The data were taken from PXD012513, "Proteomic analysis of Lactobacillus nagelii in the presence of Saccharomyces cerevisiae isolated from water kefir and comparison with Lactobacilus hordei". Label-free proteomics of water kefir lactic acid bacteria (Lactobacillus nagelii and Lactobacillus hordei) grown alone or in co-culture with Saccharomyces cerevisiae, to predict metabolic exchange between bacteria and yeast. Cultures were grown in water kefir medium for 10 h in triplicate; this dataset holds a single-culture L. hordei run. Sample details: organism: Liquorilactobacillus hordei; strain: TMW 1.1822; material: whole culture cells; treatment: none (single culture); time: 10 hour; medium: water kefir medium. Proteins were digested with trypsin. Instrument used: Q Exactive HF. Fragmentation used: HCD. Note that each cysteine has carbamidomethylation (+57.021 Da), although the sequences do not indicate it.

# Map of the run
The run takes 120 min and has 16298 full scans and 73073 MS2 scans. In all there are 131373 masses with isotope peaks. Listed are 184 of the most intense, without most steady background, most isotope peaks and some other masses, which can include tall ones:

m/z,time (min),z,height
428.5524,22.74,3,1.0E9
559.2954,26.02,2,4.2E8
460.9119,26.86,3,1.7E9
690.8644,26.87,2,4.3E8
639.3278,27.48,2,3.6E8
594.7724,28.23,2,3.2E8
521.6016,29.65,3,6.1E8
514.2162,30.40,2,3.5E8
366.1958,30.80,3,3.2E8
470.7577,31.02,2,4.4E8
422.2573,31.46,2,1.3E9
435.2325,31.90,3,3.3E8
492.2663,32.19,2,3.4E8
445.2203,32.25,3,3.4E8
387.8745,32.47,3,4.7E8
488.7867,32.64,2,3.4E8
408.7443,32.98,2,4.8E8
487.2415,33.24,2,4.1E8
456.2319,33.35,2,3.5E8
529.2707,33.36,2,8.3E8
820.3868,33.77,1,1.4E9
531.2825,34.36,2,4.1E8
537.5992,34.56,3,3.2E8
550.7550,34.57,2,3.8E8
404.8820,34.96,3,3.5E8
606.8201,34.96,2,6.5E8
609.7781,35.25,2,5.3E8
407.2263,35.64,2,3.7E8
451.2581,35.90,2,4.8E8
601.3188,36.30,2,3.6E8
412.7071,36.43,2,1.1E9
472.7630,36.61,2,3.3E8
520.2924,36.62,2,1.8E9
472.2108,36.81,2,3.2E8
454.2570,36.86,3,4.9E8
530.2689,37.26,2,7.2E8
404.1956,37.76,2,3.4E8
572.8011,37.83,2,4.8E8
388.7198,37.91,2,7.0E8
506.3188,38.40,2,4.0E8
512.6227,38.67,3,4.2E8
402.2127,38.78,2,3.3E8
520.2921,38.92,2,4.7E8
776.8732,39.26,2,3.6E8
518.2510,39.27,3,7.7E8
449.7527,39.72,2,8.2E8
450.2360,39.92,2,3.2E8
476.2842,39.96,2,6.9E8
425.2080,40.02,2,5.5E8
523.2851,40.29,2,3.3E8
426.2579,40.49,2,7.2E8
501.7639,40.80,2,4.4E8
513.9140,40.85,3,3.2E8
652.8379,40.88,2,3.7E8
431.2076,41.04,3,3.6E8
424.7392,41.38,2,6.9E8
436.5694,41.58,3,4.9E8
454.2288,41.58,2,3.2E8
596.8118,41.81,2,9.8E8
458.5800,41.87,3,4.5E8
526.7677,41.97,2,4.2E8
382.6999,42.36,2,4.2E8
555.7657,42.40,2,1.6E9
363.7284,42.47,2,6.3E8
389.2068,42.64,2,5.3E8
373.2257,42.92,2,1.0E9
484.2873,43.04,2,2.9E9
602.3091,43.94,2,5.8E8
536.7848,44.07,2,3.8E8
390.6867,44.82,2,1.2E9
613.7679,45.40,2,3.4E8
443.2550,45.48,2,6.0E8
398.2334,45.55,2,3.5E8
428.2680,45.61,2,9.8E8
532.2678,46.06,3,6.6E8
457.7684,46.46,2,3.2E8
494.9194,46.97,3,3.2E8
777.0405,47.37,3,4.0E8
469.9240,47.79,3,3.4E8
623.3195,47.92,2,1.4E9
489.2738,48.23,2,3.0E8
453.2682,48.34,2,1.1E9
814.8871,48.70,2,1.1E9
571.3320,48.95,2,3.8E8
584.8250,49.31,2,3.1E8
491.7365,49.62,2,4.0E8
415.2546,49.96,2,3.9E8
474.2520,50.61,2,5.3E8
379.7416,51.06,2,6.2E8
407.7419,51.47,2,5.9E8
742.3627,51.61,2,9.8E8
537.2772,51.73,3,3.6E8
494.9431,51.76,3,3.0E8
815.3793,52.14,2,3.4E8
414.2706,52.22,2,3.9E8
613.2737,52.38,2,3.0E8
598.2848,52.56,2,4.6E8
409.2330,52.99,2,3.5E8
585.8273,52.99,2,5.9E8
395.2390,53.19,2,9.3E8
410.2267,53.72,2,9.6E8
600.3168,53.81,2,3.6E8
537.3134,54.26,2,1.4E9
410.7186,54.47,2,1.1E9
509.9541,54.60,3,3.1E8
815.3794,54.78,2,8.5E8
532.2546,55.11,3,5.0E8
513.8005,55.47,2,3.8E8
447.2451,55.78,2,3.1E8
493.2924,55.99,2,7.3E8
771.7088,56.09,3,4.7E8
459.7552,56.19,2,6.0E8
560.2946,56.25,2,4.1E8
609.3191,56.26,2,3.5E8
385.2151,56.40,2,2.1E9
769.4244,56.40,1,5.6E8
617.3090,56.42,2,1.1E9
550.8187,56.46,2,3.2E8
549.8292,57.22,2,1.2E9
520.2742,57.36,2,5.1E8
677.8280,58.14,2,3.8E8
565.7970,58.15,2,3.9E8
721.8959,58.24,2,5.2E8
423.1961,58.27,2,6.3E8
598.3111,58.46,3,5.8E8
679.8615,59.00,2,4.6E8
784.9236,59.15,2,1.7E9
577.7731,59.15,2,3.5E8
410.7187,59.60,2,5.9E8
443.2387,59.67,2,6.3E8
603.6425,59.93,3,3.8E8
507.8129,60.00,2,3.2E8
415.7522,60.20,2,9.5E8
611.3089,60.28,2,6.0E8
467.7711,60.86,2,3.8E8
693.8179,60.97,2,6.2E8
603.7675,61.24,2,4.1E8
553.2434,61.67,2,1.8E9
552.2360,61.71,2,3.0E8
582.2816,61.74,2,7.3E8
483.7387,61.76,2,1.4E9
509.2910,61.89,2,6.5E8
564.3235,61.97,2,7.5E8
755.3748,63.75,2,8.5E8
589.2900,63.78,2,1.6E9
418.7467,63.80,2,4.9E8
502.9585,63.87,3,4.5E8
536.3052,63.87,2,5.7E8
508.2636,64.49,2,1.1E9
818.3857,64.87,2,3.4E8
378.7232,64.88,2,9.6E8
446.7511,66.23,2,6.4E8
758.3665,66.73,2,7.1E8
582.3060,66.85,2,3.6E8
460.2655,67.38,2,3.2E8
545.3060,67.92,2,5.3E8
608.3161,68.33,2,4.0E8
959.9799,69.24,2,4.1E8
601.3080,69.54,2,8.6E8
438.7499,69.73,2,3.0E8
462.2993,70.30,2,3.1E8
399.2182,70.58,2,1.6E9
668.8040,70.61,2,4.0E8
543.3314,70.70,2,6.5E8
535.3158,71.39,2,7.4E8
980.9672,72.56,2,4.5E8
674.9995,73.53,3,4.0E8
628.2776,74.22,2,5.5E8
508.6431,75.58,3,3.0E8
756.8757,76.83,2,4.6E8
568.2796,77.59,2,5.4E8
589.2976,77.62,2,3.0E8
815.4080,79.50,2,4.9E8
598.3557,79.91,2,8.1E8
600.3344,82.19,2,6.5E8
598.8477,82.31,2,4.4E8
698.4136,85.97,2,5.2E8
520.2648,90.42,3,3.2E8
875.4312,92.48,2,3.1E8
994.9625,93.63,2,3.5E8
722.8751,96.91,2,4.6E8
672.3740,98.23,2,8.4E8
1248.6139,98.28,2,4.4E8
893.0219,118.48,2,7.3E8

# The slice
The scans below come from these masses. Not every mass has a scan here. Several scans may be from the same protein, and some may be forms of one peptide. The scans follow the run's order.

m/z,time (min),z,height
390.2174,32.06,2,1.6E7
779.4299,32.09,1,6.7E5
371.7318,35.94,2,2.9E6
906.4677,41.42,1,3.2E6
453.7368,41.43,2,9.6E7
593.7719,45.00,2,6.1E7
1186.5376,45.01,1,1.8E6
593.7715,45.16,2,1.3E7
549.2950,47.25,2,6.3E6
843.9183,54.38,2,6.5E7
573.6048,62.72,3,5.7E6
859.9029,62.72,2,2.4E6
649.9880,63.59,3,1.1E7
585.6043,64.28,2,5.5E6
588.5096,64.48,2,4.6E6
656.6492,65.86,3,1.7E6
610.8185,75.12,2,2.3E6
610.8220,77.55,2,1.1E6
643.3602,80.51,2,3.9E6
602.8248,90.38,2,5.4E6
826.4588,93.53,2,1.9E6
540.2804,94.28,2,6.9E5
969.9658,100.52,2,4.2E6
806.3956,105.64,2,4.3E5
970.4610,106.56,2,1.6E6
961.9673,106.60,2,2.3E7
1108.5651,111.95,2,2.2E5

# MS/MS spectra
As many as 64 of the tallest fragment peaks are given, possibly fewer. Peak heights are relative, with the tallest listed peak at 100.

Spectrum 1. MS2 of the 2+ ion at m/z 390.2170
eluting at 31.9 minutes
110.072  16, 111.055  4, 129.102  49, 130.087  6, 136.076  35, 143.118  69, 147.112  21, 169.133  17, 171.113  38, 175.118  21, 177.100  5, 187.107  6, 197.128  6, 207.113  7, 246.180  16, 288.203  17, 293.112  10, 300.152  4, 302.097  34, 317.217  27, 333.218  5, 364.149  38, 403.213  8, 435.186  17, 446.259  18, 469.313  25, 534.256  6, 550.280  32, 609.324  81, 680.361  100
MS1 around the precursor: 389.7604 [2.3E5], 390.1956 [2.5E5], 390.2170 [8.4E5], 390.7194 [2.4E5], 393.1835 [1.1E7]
Assignments: 147.11 is y1, 246.18 is y2, 317.22 is y3, 446.26 is y4, 609.32 is y5, 680.36 is y6, 171.11 is b2, 534.26 is b5, 129.10 is y1-H2O, 130.09 is y1-NH3, 143.12 is a2, 293.11 is internal YE, 300.15 is internal EAV, 364.15 is internal AYE, 435.19 is internal AYEA, 136.08 is imm Y
Top hit: VAYEAVK [0.98]
Source protein: UPF0342 protein BSQ49_03390 (BSQ49_03390, A0A3Q8CCN0, Liquorilactobacillus hordei)

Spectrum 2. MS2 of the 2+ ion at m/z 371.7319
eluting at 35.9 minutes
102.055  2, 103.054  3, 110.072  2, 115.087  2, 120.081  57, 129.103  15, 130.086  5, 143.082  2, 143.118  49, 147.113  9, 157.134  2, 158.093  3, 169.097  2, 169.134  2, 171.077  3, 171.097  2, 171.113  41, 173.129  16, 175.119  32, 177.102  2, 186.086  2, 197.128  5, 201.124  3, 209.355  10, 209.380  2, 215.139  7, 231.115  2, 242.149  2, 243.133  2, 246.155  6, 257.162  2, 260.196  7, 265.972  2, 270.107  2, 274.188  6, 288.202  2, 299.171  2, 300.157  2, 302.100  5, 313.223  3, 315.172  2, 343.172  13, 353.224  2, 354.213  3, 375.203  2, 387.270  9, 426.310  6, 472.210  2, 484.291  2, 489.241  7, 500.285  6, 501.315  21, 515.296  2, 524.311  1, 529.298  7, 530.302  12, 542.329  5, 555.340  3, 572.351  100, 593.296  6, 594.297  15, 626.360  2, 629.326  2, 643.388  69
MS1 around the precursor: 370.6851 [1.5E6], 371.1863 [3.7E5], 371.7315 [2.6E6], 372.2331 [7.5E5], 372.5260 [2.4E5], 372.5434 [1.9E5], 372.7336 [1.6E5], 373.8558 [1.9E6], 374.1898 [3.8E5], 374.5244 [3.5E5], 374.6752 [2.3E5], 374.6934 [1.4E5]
Assignments: none made
Top hit: unassigned

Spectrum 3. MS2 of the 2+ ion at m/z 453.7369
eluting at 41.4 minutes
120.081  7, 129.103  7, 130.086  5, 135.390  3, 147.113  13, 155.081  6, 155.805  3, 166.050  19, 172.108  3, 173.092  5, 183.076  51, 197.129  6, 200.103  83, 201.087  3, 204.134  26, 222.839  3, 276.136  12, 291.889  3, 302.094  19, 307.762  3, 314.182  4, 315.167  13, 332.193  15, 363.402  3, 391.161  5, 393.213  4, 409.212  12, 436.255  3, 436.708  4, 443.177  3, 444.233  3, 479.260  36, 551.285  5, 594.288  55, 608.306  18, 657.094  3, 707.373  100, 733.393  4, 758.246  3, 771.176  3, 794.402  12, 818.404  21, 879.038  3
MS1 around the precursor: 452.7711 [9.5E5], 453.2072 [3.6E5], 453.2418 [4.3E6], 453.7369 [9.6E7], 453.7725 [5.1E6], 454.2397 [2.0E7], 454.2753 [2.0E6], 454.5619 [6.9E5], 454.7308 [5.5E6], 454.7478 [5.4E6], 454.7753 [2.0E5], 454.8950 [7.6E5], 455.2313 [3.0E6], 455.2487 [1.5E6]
Assignments: 147.11 is y1, 204.13 is y2, 332.19 is y3, 479.26 is y4, 594.29 is y5, 707.37 is y6, 200.10 is b2, 129.10 is y1-H2O, 130.09 is y1-NH3, 314.18 is y3-H2O, 315.17 is y3-NH3, 818.40 is y7-NH3, 409.21 is y7-H2O++, 183.08 is b2-NH3, 172.11 is a2, 276.14 is internal FQ, 391.16 is internal DFQ, 120.08 is imm F
Top hit: AQIDFQGK [0.99]
Source protein: UPF0342 protein BSQ49_03390 (BSQ49_03390, A0A3Q8CCN0, Liquorilactobacillus hordei)

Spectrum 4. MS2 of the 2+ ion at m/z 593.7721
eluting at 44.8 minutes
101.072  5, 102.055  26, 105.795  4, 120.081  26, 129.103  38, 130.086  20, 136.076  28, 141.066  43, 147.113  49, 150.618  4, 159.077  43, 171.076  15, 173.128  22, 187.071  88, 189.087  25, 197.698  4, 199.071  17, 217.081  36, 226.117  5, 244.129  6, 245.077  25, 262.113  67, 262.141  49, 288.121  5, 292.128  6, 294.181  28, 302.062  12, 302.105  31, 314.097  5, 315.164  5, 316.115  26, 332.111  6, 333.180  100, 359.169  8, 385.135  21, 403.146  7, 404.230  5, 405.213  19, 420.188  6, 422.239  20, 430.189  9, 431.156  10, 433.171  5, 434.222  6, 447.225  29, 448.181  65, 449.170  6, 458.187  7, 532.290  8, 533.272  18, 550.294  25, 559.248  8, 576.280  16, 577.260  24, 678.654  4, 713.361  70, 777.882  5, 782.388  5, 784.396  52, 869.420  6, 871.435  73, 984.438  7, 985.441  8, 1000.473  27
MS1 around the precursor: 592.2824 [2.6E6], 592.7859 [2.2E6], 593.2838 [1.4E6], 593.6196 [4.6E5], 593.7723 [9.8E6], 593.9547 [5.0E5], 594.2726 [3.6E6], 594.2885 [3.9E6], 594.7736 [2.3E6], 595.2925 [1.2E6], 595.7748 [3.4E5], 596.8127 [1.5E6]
Assignments: 147.11 is y1, 294.18 is y2, 422.24 is y3, 550.29 is y4, 713.36 is y5, 784.40 is y6, 871.44 is y7, 1000.47 is y8, 187.07 is b2, 316.12 is b3, 403.15 is b4, 129.10 is y1-H2O, 130.09 is y1-NH3, 404.23 is y3-H2O, 405.21 is y3-NH3, 532.29 is y4-H2O, 533.27 is y4-NH3, 385.14 is b4-H2O, 159.08 is a2, 288.12 is a3, 189.09 is internal ES-CO, 199.07 is internal ES-H2O, 217.08 is internal ES, 245.08 is internal DE, 292.13 is internal YQ, 314.10 is internal DES-H2O, 332.11 is internal DES, 420.19 is internal YQQ, 101.07 is imm Q, 102.06 is imm E, 120.08 is imm F, 136.08 is imm Y
Top hit: ADESAYQQFK [0.99]
Source protein: UPF0342 protein BSQ49_03390 (BSQ49_03390, A0A3Q8CCN0, Liquorilactobacillus hordei)

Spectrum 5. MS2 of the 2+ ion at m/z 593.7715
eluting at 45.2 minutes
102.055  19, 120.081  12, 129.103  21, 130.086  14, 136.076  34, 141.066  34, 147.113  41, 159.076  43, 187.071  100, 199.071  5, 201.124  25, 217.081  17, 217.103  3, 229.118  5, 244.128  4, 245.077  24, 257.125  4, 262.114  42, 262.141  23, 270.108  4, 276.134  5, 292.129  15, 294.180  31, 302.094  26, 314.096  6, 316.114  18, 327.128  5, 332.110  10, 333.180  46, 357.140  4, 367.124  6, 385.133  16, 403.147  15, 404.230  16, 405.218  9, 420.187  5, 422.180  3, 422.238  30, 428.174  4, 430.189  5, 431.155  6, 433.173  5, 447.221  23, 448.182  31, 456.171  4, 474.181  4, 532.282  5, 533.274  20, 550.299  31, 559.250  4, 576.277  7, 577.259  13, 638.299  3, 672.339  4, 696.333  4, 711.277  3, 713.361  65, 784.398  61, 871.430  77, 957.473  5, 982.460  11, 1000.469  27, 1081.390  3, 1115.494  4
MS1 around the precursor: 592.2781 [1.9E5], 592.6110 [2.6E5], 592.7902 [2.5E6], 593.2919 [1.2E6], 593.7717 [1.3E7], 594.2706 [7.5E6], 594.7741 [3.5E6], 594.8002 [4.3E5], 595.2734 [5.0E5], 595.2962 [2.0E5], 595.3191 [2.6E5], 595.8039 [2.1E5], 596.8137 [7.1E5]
The same precursor as scan 4 and at about the same time. Shared peaks include that scan's y1, y2, y3, y4, y5, y6, y7 and y8.
Assignments: 147.11 is y1, 294.18 is y2, 422.24 is y3, 550.30 is y4, 713.36 is y5, 784.40 is y6, 871.43 is y7, 1000.47 is y8, 1115.49 is y9, 187.07 is b2, 316.11 is b3, 403.15 is b4, 474.18 is b5, 129.10 is y1-H2O, 130.09 is y1-NH3, 404.23 is y3-H2O, 405.22 is y3-NH3, 533.27 is y4-NH3, 696.33 is y5-NH3, 982.46 is y8-H2O, 385.13 is b4-H2O, 456.17 is b5-H2O, 159.08 is a2, 199.07 is internal ES-H2O, 217.08 is internal ES, 245.08 is internal DE, 257.13 is internal QQ, 276.13 is internal QF, 292.13 is internal YQ, 314.10 is internal DES-H2O, 332.11 is internal DES, 420.19 is internal YQQ, 102.06 is imm E, 120.08 is imm F, 136.08 is imm Y
Top hit: ADESAYQQFK [0.99]
Source protein: UPF0342 protein BSQ49_03390 (BSQ49_03390, A0A3Q8CCN0, Liquorilactobacillus hordei)

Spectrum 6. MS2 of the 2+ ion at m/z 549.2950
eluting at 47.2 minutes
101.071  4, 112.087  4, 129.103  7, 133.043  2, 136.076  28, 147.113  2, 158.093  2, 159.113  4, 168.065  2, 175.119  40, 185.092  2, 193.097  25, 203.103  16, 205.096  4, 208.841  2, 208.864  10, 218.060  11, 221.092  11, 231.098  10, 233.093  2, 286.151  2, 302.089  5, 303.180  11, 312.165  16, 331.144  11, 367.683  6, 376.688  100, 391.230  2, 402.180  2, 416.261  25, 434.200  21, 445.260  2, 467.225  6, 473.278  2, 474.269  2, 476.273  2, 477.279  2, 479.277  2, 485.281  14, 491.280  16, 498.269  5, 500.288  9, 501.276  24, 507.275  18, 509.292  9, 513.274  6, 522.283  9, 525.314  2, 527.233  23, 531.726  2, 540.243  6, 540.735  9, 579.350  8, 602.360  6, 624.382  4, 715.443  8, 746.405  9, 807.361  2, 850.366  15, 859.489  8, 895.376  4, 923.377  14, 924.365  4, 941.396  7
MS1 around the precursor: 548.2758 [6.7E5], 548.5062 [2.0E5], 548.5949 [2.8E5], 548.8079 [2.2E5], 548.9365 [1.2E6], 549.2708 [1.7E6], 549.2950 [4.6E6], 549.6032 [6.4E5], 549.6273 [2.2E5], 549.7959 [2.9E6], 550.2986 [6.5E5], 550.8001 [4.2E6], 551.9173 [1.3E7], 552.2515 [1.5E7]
Assignments: 175.12 is y1, 303.18 is y2, 158.09 is y1-NH3, 286.15 is y2-NH3, 101.07 is imm Q, 112.09 is imm R-NH3
Top hit: KQNLSSHQR [0.85]
Source protein: SWI/SNF global transcription activator complex subunit SWP82 (SWP82, P43554, Saccharomyces cerevisiae)

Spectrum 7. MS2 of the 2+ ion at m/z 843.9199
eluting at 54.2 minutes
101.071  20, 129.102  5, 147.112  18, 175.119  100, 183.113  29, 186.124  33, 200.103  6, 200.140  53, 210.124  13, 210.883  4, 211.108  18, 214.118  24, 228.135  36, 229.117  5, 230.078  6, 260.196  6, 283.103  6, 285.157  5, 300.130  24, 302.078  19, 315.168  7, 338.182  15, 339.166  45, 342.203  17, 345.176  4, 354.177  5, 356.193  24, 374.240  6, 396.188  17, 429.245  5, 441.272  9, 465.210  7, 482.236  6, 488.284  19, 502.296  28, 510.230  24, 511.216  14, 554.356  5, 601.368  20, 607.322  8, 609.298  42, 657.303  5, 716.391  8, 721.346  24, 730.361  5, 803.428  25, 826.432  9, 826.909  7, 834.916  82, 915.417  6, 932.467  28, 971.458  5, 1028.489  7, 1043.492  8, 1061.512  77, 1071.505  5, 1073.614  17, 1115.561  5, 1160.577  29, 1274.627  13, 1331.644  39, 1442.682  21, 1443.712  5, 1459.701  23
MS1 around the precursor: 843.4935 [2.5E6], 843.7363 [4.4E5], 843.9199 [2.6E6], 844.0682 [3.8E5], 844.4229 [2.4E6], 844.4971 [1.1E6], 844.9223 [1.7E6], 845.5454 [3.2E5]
Assignments: 147.11 is y1, 260.20 is y2, 374.24 is y3, 488.28 is y4, 601.37 is y5, 716.39 is y6, 803.43 is y7, 932.47 is y8, 1061.51 is y9, 1160.58 is y10, 1274.63 is y11, 1331.64 is y12, 1459.70 is y13, 730.36 is y13++, 228.14 is b2, 356.19 is b3, 129.10 is y1-H2O, 1043.49 is y9-H2O, 1442.68 is y13-NH3, 721.35 is y13-H2O++, 210.12 is b2-H2O, 211.11 is b2-NH3, 338.18 is b3-H2O, 339.17 is b3-NH3, 396.19 is b4-NH3, 510.23 is b5-NH3, 609.30 is b6-NH3, 101.07 is a1, 200.14 is a2, 834.92 is prec-H2O++, 186.12 is internal NV-CO, 214.12 is internal NV, 229.12 is internal VE, 285.16 is internal VQG, 300.13 is internal QGN
Top hit: QVQGNVEESDLNNIK [0.99]
Source protein: UPF0342 protein BSQ49_03390 (BSQ49_03390, A0A3Q8CCN0, Liquorilactobacillus hordei)

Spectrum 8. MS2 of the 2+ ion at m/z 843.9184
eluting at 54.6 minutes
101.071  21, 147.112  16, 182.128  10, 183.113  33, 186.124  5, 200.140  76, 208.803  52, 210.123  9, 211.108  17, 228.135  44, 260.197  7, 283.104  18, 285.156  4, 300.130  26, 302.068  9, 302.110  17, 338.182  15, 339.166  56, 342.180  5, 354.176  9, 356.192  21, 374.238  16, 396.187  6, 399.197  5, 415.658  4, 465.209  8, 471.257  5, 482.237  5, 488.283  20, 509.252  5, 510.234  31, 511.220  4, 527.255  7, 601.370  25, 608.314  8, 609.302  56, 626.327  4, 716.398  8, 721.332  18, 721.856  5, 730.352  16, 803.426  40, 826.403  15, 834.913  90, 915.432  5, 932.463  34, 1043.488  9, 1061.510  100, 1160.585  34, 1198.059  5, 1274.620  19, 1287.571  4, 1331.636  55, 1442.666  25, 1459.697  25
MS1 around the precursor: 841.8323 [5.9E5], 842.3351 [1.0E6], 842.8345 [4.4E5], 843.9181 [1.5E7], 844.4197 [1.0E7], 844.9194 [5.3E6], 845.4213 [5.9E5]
The same precursor as scan 7 and at about the same time. Recurring here: scan 7's y7, y8, y9, y10, y11, y12, y13 and y13++.
Assignments: 147.11 is y1, 260.20 is y2, 374.24 is y3, 488.28 is y4, 601.37 is y5, 716.40 is y6, 803.43 is y7, 932.46 is y8, 1061.51 is y9, 1160.59 is y10, 1274.62 is y11, 1331.64 is y12, 1459.70 is y13, 730.35 is y13++, 228.14 is b2, 356.19 is b3, 527.26 is b5, 626.33 is b6, 471.26 is y4-NH3, 915.43 is y8-NH3, 1043.49 is y9-H2O, 1442.67 is y13-NH3, 210.12 is b2-H2O, 211.11 is b2-NH3, 338.18 is b3-H2O, 339.17 is b3-NH3, 396.19 is b4-NH3, 509.25 is b5-H2O, 510.23 is b5-NH3, 608.31 is b6-H2O, 609.30 is b6-NH3, 101.07 is a1, 200.14 is a2, 834.91 is prec-H2O++, 285.16 is internal VQG, 300.13 is internal QGN, 399.20 is internal VQGN
Top hit: QVQGNVEESDLNNIK [0.99]
Source protein: UPF0342 protein BSQ49_03390 (BSQ49_03390, A0A3Q8CCN0, Liquorilactobacillus hordei)

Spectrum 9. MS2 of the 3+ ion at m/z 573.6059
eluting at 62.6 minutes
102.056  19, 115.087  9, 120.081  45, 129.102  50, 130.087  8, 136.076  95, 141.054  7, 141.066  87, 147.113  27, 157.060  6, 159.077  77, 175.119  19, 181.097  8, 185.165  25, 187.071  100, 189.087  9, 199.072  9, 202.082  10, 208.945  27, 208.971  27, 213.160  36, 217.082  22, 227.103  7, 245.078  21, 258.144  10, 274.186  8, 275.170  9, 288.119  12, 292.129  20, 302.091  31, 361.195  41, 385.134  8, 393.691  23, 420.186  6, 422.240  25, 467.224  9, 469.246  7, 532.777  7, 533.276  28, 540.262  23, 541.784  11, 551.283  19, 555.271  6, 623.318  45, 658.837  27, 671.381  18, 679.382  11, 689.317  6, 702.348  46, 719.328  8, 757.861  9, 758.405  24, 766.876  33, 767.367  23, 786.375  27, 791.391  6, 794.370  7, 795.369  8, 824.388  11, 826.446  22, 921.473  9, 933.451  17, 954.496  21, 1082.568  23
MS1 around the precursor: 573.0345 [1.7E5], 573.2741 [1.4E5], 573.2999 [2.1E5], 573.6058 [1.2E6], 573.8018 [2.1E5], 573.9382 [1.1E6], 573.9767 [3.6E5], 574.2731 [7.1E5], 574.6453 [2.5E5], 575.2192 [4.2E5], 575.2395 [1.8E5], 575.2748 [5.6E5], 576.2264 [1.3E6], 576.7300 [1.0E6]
Against scan 4, this peptide measures about 532.27 Da heavier. Recurring here: scan 4's b2 and y1. Shifted by that mass: scan 4's y2 to 826.45 (y6 here), y3 to 954.50 (y7 here), y4 to 1082.57 (y8 here).
Assignments: 147.11 is y1, 275.17 is y2, 422.24 is y3, 551.28 is y4, 679.38 is y5, 826.45 is y6, 954.50 is y7, 1082.57 is y8, 541.78 is y8++, 623.32 is y9++, 658.84 is y10++, 702.35 is y11++, 766.88 is y12++, 824.39 is y13++, 187.07 is b2, 129.10 is y1-H2O, 130.09 is y1-NH3, 258.14 is y2-NH3, 533.28 is y4-H2O, 469.25 is y7-NH3++, 532.78 is y8-H2O++, 757.86 is y12-H2O++, 385.13 is b4-H2O, 159.08 is a2, 288.12 is a3, 189.09 is internal ES-CO, 199.07 is internal ES-H2O, 217.08 is internal ES, 245.08 is internal DE, 292.13 is internal YQ, 420.19 is internal YQQ, 102.06 is imm E, 120.08 is imm F, 136.08 is imm Y
Top hit: ADESAYQQFKEFQK [0.99]
Source protein: UPF0342 protein BSQ49_03390 (BSQ49_03390, A0A3Q8CCN0, Liquorilactobacillus hordei)

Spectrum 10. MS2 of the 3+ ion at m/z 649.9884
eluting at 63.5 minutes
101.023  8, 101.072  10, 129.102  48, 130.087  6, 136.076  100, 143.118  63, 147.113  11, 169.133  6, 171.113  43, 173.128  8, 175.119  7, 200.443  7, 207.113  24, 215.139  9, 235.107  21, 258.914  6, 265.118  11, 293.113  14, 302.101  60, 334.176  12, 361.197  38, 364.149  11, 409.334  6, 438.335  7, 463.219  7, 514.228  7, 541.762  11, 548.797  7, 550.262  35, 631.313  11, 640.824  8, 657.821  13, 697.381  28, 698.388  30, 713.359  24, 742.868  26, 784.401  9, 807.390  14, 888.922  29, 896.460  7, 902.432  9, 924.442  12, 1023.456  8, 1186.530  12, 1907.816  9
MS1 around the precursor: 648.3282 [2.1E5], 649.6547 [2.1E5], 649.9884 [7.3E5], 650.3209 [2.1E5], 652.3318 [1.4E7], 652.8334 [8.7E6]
Assignments: 147.11 is y1, 713.36 is y5, 784.40 is y6, 1186.53 is y10, 657.82 is y11++, 742.87 is y13++, 807.39 is y14++, 888.92 is y15++, 924.44 is y16++, 171.11 is b2, 334.18 is b3, 463.22 is b4, 129.10 is y1-H2O, 130.09 is y1-NH3, 143.12 is a2, 207.11 is internal AY-CO, 235.11 is internal AY, 265.12 is internal YE-CO, 293.11 is internal YE, 364.15 is internal AYE, 101.07 is imm Q, 136.08 is imm Y
Top hit: VAYEAVKADESAYQQFK with an M+1 precursor [0.99]
Source protein: UPF0342 protein BSQ49_03390 (BSQ49_03390, A0A3Q8CCN0, Liquorilactobacillus hordei)

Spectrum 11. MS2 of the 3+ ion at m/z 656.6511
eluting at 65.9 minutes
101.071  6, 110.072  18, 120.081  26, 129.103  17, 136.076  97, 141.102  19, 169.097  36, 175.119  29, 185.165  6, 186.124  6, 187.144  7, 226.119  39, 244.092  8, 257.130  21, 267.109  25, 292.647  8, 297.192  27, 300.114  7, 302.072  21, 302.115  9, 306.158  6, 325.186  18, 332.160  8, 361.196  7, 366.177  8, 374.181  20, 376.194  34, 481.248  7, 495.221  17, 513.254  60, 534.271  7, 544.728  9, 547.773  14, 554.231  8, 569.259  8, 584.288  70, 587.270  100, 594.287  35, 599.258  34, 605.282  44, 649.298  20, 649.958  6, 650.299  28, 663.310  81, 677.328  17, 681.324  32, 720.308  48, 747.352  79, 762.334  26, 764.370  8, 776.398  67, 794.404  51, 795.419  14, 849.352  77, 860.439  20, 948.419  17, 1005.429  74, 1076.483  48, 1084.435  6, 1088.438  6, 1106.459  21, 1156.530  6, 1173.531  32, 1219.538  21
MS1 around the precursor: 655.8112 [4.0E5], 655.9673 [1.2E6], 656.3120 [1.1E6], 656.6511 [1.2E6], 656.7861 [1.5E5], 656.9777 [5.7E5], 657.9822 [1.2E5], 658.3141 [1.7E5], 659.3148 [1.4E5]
Assignments: none made
Top hit: no confident match

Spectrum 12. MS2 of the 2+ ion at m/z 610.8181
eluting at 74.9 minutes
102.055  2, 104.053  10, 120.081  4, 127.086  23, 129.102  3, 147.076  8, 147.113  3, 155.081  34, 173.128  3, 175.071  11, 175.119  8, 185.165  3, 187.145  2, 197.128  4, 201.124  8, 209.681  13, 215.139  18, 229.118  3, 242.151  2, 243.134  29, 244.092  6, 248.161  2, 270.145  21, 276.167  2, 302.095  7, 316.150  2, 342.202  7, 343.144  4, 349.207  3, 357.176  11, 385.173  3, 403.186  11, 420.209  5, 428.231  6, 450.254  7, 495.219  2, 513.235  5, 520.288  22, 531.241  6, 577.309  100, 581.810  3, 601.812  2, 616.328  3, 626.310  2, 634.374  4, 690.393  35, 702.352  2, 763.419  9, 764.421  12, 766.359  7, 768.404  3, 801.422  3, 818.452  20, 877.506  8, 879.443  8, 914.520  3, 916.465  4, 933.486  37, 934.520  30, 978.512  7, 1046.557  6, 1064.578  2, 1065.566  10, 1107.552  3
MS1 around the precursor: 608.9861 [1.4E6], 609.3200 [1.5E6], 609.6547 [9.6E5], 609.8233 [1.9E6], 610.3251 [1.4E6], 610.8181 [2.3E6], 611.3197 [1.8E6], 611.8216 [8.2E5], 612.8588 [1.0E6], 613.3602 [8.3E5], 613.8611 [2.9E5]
Assignments: 147.11 is y1, 766.36 is y6, 879.44 is y7, 978.51 is y8, 1107.55 is y9, 243.13 is b2, 342.20 is b3, 129.10 is y1-H2O, 215.14 is a2, 601.81 is prec-H2O++, 102.06 is imm E, 104.05 is imm M
Top hit: IEVIMNLM(+15.99)NK [0.55]; or IEVIM(+15.99)NLMNK [0.35]
The fragments leave the site open.
Source protein: UPF0342 protein BSQ49_03390 (BSQ49_03390, A0A3Q8CCN0, Liquorilactobacillus hordei)
Probably mixed in: GPMGLEALTTTK (2+, m/z 609.82): 155.08 is b2, 248.16 is y2, 343.14 is b4, 349.21 is y3, 450.25 is y4, 634.37 is y6, 763.42 is y7

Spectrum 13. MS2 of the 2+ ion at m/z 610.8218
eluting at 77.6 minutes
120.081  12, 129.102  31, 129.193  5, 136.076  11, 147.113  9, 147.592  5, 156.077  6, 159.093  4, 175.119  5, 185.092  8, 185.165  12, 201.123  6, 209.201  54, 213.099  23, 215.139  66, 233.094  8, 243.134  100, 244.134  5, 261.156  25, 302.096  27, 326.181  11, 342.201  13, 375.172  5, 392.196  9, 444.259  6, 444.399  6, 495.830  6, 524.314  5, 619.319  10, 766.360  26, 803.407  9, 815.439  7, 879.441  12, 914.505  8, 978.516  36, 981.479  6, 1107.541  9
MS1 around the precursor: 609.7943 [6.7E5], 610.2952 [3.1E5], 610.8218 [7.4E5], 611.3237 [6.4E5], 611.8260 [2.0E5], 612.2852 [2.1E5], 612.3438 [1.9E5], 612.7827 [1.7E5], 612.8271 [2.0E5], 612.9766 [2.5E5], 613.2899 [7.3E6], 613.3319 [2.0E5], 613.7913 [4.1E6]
Assignments: 147.11 is y1, 261.16 is y2, 392.20 is y3, 619.32 is y5, 766.36 is y6, 879.44 is y7, 978.52 is y8, 1107.54 is y9, 243.13 is b2, 342.20 is b3, 129.10 is y1-H2O, 244.13 is y2-NH3, 375.17 is y3-NH3, 815.44 is y7-CH4SO, 215.14 is a2
Top hit: IEVIM(+15.99)NLMNK [0.99]
Source protein: UPF0342 protein BSQ49_03390 (BSQ49_03390, A0A3Q8CCN0, Liquorilactobacillus hordei)

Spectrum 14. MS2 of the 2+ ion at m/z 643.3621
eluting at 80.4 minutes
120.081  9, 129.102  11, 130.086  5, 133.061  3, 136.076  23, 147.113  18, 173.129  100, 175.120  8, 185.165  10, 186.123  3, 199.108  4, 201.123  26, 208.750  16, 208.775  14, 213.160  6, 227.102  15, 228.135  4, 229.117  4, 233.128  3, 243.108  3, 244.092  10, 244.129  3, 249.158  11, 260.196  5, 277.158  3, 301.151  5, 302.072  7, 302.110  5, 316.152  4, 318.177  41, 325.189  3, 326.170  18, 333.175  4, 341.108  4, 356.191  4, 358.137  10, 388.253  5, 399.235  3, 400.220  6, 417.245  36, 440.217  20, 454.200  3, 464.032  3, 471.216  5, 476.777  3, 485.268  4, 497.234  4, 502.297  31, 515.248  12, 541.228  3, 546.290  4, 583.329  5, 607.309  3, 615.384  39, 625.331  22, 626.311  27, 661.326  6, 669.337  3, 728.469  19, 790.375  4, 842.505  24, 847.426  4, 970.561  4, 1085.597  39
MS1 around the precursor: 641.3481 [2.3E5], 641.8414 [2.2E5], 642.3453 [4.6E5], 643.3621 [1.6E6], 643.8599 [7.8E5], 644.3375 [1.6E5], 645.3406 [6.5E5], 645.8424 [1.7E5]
Assignments: 147.11 is y1, 260.20 is y2, 388.25 is y3, 502.30 is y4, 615.38 is y5, 728.47 is y6, 842.51 is y7, 970.56 is y8, 1085.60 is y9, 201.12 is b2, 316.15 is b3, 129.10 is y1-H2O, 130.09 is y1-NH3, 485.27 is y4-NH3, 541.23 is b5-NH3, 173.13 is a2, 228.14 is internal NI, 229.12 is internal ID, 243.11 is internal QN, 244.09 is internal DQ, 356.19 is internal QNI, 358.14 is internal DQN, 471.22 is internal IDQN
Top hit: SIDQNIINQLK [0.90]
Source protein: Conjugal transfer protein (BSQ49_12210, A0A3S6QXQ6, Liquorilactobacillus hordei)

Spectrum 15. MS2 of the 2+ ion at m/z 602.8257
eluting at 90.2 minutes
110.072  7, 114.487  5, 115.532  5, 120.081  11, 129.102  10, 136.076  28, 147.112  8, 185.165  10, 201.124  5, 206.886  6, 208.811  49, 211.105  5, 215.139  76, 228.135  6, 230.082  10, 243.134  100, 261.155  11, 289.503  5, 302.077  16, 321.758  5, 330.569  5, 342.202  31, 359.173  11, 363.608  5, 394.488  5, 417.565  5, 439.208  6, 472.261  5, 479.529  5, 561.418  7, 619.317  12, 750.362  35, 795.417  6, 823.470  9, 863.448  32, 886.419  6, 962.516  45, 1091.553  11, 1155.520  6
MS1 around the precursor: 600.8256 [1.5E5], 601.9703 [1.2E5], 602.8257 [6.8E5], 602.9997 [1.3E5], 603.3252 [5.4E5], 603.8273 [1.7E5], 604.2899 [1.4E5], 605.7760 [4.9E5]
Relative to scan 13, the neutral mass is about 15.99 Da lighter. The peaks in common include that scan's b2, b3, y1, y2 and y5. Moved by the same mass: scan 13's y6 to 750.36, y7 to 863.45, y8 to 962.52, y9 to 1091.55.
Assignments: 147.11 is y1, 261.16 is y2, 619.32 is y5, 750.36 is y6, 863.45 is y7, 962.52 is y8, 1091.55 is y9, 243.13 is b2, 342.20 is b3, 129.10 is y1-H2O, 215.14 is a2, 228.14 is internal NL, 359.17 is internal IMN, 472.26 is internal IMNL
Top hit: IEVIMNLMNK [0.99]
Source protein: UPF0342 protein BSQ49_03390 (BSQ49_03390, A0A3Q8CCN0, Liquorilactobacillus hordei)

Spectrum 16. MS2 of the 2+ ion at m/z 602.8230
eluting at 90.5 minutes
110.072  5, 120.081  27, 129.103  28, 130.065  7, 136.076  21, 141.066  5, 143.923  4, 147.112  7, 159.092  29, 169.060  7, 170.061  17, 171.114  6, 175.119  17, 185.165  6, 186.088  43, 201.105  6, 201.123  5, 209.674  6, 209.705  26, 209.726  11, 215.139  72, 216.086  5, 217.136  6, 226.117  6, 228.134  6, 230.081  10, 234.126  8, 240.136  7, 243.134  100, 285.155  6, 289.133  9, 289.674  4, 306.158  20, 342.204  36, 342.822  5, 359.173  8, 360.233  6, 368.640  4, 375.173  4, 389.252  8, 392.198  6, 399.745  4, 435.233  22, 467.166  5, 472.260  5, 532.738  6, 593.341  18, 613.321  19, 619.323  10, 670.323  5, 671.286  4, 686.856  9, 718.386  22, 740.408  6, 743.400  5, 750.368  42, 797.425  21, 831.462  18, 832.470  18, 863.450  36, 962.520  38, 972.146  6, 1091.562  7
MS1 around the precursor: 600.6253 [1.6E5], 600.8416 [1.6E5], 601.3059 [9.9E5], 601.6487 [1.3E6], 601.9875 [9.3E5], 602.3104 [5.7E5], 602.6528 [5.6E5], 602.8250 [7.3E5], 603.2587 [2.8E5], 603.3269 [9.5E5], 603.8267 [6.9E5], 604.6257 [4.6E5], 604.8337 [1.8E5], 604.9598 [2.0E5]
The same precursor as scan 15 and at about the same time. Shared peaks include scan 15's b2, b3, y1, y5, y6, y7, y8 and y9.
Assignments: 147.11 is y1, 392.20 is y3, 619.32 is y5, 750.37 is y6, 863.45 is y7, 962.52 is y8, 1091.56 is y9, 243.13 is b2, 342.20 is b3, 129.10 is y1-H2O, 375.17 is y3-NH3, 215.14 is a2, 359.17 is internal IMN, 472.26 is internal IMNL
Top hit: IEVIMNLMNK [0.99]
Source protein: UPF0342 protein BSQ49_03390 (BSQ49_03390, A0A3Q8CCN0, Liquorilactobacillus hordei)

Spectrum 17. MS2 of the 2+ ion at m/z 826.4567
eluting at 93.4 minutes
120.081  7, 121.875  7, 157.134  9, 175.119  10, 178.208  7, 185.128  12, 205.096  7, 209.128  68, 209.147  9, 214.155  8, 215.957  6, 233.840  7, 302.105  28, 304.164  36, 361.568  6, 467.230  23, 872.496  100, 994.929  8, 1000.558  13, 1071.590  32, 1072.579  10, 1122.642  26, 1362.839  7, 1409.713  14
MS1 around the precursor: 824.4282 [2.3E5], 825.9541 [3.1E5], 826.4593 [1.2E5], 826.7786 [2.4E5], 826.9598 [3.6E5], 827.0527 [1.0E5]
Assignments: none made
Top hit: unknown
Part of the spectrum fits: GFVYIAQPPLYQVR (2+, m/z 825.96): 175.12 is y1, 205.10 is b2, 304.16 is b3, 467.23 is b4, 872.50 is y7, 1000.56 is y8, 1071.59 is y9

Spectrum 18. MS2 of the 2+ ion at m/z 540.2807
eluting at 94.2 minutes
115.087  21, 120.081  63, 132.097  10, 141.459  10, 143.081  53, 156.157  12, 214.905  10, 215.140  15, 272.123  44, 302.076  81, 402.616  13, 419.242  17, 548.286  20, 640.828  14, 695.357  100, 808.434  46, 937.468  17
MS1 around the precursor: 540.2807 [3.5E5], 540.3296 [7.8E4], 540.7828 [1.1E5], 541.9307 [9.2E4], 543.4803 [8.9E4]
Assignments: 419.24 is y3, 548.29 is y4, 695.36 is y5, 808.43 is y6, 937.47 is y7, 143.08 is b2, 272.12 is b3, 115.09 is a2, 120.08 is imm F
Top hit: AAEIFELMR [0.99]
Source protein: SAM-dependent methyltransferase (BSQ49_06765, A0A3Q8CCC7, Liquorilactobacillus hordei)

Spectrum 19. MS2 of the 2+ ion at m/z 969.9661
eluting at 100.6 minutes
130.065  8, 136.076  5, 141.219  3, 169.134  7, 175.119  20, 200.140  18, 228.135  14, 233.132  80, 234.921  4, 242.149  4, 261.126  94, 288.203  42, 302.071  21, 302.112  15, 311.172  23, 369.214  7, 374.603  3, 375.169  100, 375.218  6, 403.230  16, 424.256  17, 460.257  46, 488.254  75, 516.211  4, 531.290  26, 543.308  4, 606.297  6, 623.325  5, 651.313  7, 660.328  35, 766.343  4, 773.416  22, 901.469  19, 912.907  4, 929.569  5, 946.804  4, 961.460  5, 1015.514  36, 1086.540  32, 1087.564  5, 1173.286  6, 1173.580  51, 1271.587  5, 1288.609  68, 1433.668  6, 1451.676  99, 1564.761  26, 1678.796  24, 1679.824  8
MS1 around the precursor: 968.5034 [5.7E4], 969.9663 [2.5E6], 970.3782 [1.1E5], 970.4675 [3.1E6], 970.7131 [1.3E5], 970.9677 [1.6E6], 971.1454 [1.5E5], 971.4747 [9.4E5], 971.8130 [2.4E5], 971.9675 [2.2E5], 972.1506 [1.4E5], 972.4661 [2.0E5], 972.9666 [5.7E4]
Assignments: 175.12 is y1, 288.20 is y2, 403.23 is y3, 531.29 is y4, 660.33 is y5, 773.42 is y6, 901.47 is y7, 1015.51 is y8, 1086.54 is y9, 1173.58 is y10, 1288.61 is y11, 1451.68 is y12, 1564.76 is y13, 1678.80 is y14, 261.13 is b2, 375.17 is b3, 488.25 is b4, 651.31 is b5, 766.34 is b6, 1271.59 is y11-NH3, 1433.67 is y12-H2O, 311.17 is b3-CH4SO, 424.26 is b4-CH4SO, 233.13 is a2, 460.26 is a4, 623.33 is a5, 961.46 is prec-NH3++, 200.14 is internal IN-CO, 228.14 is internal IN, 242.15 is internal QL, 136.08 is imm Y
Top hit: M(+15.99)INIYDSANQLEQDLR [0.99]
Source protein: UPF0342 protein BSQ49_03390 (BSQ49_03390, A0A3Q8CCN0, Liquorilactobacillus hordei)

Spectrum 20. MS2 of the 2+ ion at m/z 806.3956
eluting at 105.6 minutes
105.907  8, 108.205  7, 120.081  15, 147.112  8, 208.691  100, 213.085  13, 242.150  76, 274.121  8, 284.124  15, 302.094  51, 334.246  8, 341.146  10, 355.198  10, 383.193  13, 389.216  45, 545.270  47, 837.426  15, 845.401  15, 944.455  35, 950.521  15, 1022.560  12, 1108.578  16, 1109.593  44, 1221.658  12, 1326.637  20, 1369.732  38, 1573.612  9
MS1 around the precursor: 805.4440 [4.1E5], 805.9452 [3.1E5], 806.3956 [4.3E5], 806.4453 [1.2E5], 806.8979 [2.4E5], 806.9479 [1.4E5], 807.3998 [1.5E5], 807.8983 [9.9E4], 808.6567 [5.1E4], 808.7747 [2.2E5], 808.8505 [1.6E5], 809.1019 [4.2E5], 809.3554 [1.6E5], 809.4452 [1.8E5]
Assignments: none made
Top hit: not identified

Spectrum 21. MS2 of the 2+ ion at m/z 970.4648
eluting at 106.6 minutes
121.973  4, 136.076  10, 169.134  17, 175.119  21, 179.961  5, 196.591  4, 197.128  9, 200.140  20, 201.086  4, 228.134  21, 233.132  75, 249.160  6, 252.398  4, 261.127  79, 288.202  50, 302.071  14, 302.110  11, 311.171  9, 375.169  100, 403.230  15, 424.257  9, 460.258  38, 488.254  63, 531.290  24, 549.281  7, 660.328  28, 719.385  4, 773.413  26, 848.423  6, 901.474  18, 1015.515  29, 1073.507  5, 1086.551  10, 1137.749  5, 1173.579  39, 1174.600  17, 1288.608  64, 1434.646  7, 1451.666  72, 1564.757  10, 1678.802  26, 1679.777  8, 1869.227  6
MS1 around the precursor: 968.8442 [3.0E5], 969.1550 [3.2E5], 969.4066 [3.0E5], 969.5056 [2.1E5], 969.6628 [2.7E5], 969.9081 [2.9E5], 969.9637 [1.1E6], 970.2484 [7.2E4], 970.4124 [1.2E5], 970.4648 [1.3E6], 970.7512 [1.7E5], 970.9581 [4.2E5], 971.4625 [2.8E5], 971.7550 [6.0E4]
Assignments: 175.12 is y1, 288.20 is y2, 403.23 is y3, 531.29 is y4, 660.33 is y5, 773.41 is y6, 901.47 is y7, 1015.52 is y8, 1086.55 is y9, 1173.58 is y10, 1288.61 is y11, 1451.67 is y12, 1564.76 is y13, 1678.80 is y14, 261.13 is b2, 375.17 is b3, 488.25 is b4, 1434.65 is y12-NH3, 197.13 is b2-CH4SO, 311.17 is b3-CH4SO, 424.26 is b4-CH4SO, 233.13 is a2, 460.26 is a4, 200.14 is internal IN-CO, 228.13 is internal IN, 136.08 is imm Y
Top hit: M(+15.99)INIYDSANQLEQDLR with an M+1 precursor [0.99]
Source protein: UPF0342 protein BSQ49_03390 (BSQ49_03390, A0A3Q8CCN0, Liquorilactobacillus hordei)

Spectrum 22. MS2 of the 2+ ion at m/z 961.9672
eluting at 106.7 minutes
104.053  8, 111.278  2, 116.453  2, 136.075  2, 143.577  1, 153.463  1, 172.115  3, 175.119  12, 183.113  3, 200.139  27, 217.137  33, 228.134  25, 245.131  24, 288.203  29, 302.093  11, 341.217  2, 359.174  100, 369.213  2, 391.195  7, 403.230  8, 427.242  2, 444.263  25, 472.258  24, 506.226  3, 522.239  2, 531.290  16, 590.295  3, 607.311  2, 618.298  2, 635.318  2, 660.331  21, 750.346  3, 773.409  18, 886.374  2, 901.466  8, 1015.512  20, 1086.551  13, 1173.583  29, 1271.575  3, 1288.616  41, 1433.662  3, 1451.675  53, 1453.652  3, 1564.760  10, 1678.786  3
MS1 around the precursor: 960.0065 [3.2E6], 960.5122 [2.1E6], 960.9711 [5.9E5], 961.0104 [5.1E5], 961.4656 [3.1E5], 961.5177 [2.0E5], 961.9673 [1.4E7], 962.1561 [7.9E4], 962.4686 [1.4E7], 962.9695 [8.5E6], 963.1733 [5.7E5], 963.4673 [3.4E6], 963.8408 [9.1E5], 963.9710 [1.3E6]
Against scan 19, the neutral mass is about 16.00 Da lighter. The peaks in common include scan 19's y7, y8, y9, y10, y11, y12, y13 and y14. Shifted by that mass: that scan's b2 to 245.13, b3 to 359.17, b4 to 472.26, b5 to 635.32, b6 to 750.35.
Assignments: 175.12 is y1, 288.20 is y2, 403.23 is y3, 531.29 is y4, 660.33 is y5, 773.41 is y6, 901.47 is y7, 1015.51 is y8, 1086.55 is y9, 1173.58 is y10, 1288.62 is y11, 1451.68 is y12, 1564.76 is y13, 1678.79 is y14, 245.13 is b2, 359.17 is b3, 472.26 is b4, 635.32 is b5, 750.35 is b6, 1271.58 is y11-NH3, 1433.66 is y12-H2O, 618.30 is b5-NH3, 217.14 is a2, 444.26 is a4, 200.14 is internal IN-CO, 228.13 is internal IN, 341.22 is internal INI, 391.20 is internal NIY, 506.23 is internal NIYD, 104.05 is imm M, 136.08 is imm Y
Top hit: MINIYDSANQLEQDLR [0.99]
Source protein: UPF0342 protein BSQ49_03390 (BSQ49_03390, A0A3Q8CCN0, Liquorilactobacillus hordei)

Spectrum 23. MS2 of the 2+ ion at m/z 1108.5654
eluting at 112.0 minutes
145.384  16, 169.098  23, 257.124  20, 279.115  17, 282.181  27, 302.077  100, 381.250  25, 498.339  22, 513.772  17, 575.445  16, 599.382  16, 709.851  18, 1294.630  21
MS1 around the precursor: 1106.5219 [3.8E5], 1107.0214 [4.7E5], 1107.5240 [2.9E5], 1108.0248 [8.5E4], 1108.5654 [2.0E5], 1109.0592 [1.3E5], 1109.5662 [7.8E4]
Assignments: 498.34 is y4, 599.38 is y5, 1294.63 is y11, 279.12 is b2, 282.18 is internal PAI, 381.25 is internal PAIV
Top hit: FMPAIVVYDSSNEYTPLLR with an M+1 precursor [0.60]
Source protein: SAM-dependent methyltransferase (BSQ49_06765, A0A3Q8CCC7, Liquorilactobacillus hordei), if the peptide is right

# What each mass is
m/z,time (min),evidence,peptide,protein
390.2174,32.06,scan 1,VAYEAVK,UPF0342 protein BSQ49_03390 (A0A3Q8CCN0)
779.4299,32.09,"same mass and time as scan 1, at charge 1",VAYEAVK,UPF0342 protein BSQ49_03390 (A0A3Q8CCN0)
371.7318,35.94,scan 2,unknown,-
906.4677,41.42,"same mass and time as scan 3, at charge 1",AQIDFQGK,UPF0342 protein BSQ49_03390 (A0A3Q8CCN0)
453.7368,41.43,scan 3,AQIDFQGK,UPF0342 protein BSQ49_03390 (A0A3Q8CCN0)
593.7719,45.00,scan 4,ADESAYQQFK,UPF0342 protein BSQ49_03390 (A0A3Q8CCN0)
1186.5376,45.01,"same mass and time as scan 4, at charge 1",ADESAYQQFK,UPF0342 protein BSQ49_03390 (A0A3Q8CCN0)
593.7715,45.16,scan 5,ADESAYQQFK,UPF0342 protein BSQ49_03390 (A0A3Q8CCN0)
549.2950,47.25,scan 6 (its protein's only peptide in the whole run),KQNLSSHQR,SWP82 (rests on one peptide)
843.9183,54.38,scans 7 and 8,QVQGNVEESDLNNIK,UPF0342 protein BSQ49_03390 (A0A3Q8CCN0)
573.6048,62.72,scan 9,ADESAYQQFKEFQK,UPF0342 protein BSQ49_03390 (A0A3Q8CCN0)
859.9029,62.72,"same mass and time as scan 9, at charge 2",ADESAYQQFKEFQK,UPF0342 protein BSQ49_03390 (A0A3Q8CCN0)
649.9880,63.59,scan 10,VAYEAVKADESAYQQFK with an M+1 precursor,UPF0342 protein BSQ49_03390 (A0A3Q8CCN0)
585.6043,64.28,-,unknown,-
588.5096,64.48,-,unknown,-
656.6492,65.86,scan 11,unknown,-
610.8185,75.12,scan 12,IEVIMNLM(+15.99)NK (site uncertain),UPF0342 protein BSQ49_03390 (A0A3Q8CCN0)
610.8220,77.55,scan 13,IEVIM(+15.99)NLMNK,UPF0342 protein BSQ49_03390 (A0A3Q8CCN0)
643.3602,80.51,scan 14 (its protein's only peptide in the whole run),SIDQNIINQLK,Conjugal transfer protein (A0A3S6QXQ6) (rests on one peptide)
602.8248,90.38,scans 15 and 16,IEVIMNLMNK,UPF0342 protein BSQ49_03390 (A0A3Q8CCN0)
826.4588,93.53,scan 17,unknown,-
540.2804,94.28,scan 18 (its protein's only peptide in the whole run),AAEIFELMR,SAM-dependent methyltransferase (A0A3Q8CCC7) (rests on one peptide)
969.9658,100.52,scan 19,M(+15.99)INIYDSANQLEQDLR,UPF0342 protein BSQ49_03390 (A0A3Q8CCN0)
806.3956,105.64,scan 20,unknown,-
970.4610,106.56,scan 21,M(+15.99)INIYDSANQLEQDLR with an M+1 precursor,UPF0342 protein BSQ49_03390 (A0A3Q8CCN0)
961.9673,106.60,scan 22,MINIYDSANQLEQDLR,UPF0342 protein BSQ49_03390 (A0A3Q8CCN0)
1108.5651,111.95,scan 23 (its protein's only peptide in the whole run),FMPAIVVYDSSNEYTPLLR with an M+1 precursor (uncertain),"SAM-dependent methyltransferase (A0A3Q8CCC7), if the peptide is right (rests on one peptide)"

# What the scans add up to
- Scans 1, 3, 4, 5, 7, 8, 9, 10, 12, 13, 15, 16, 19, 21 and 22: 8 peptides of UPF0342 protein BSQ49_03390 (BSQ49_03390, A0A3Q8CCN0, Liquorilactobacillus hordei). These scans cover residues 1-16, 26-69 and 78-87 of its 112 residues.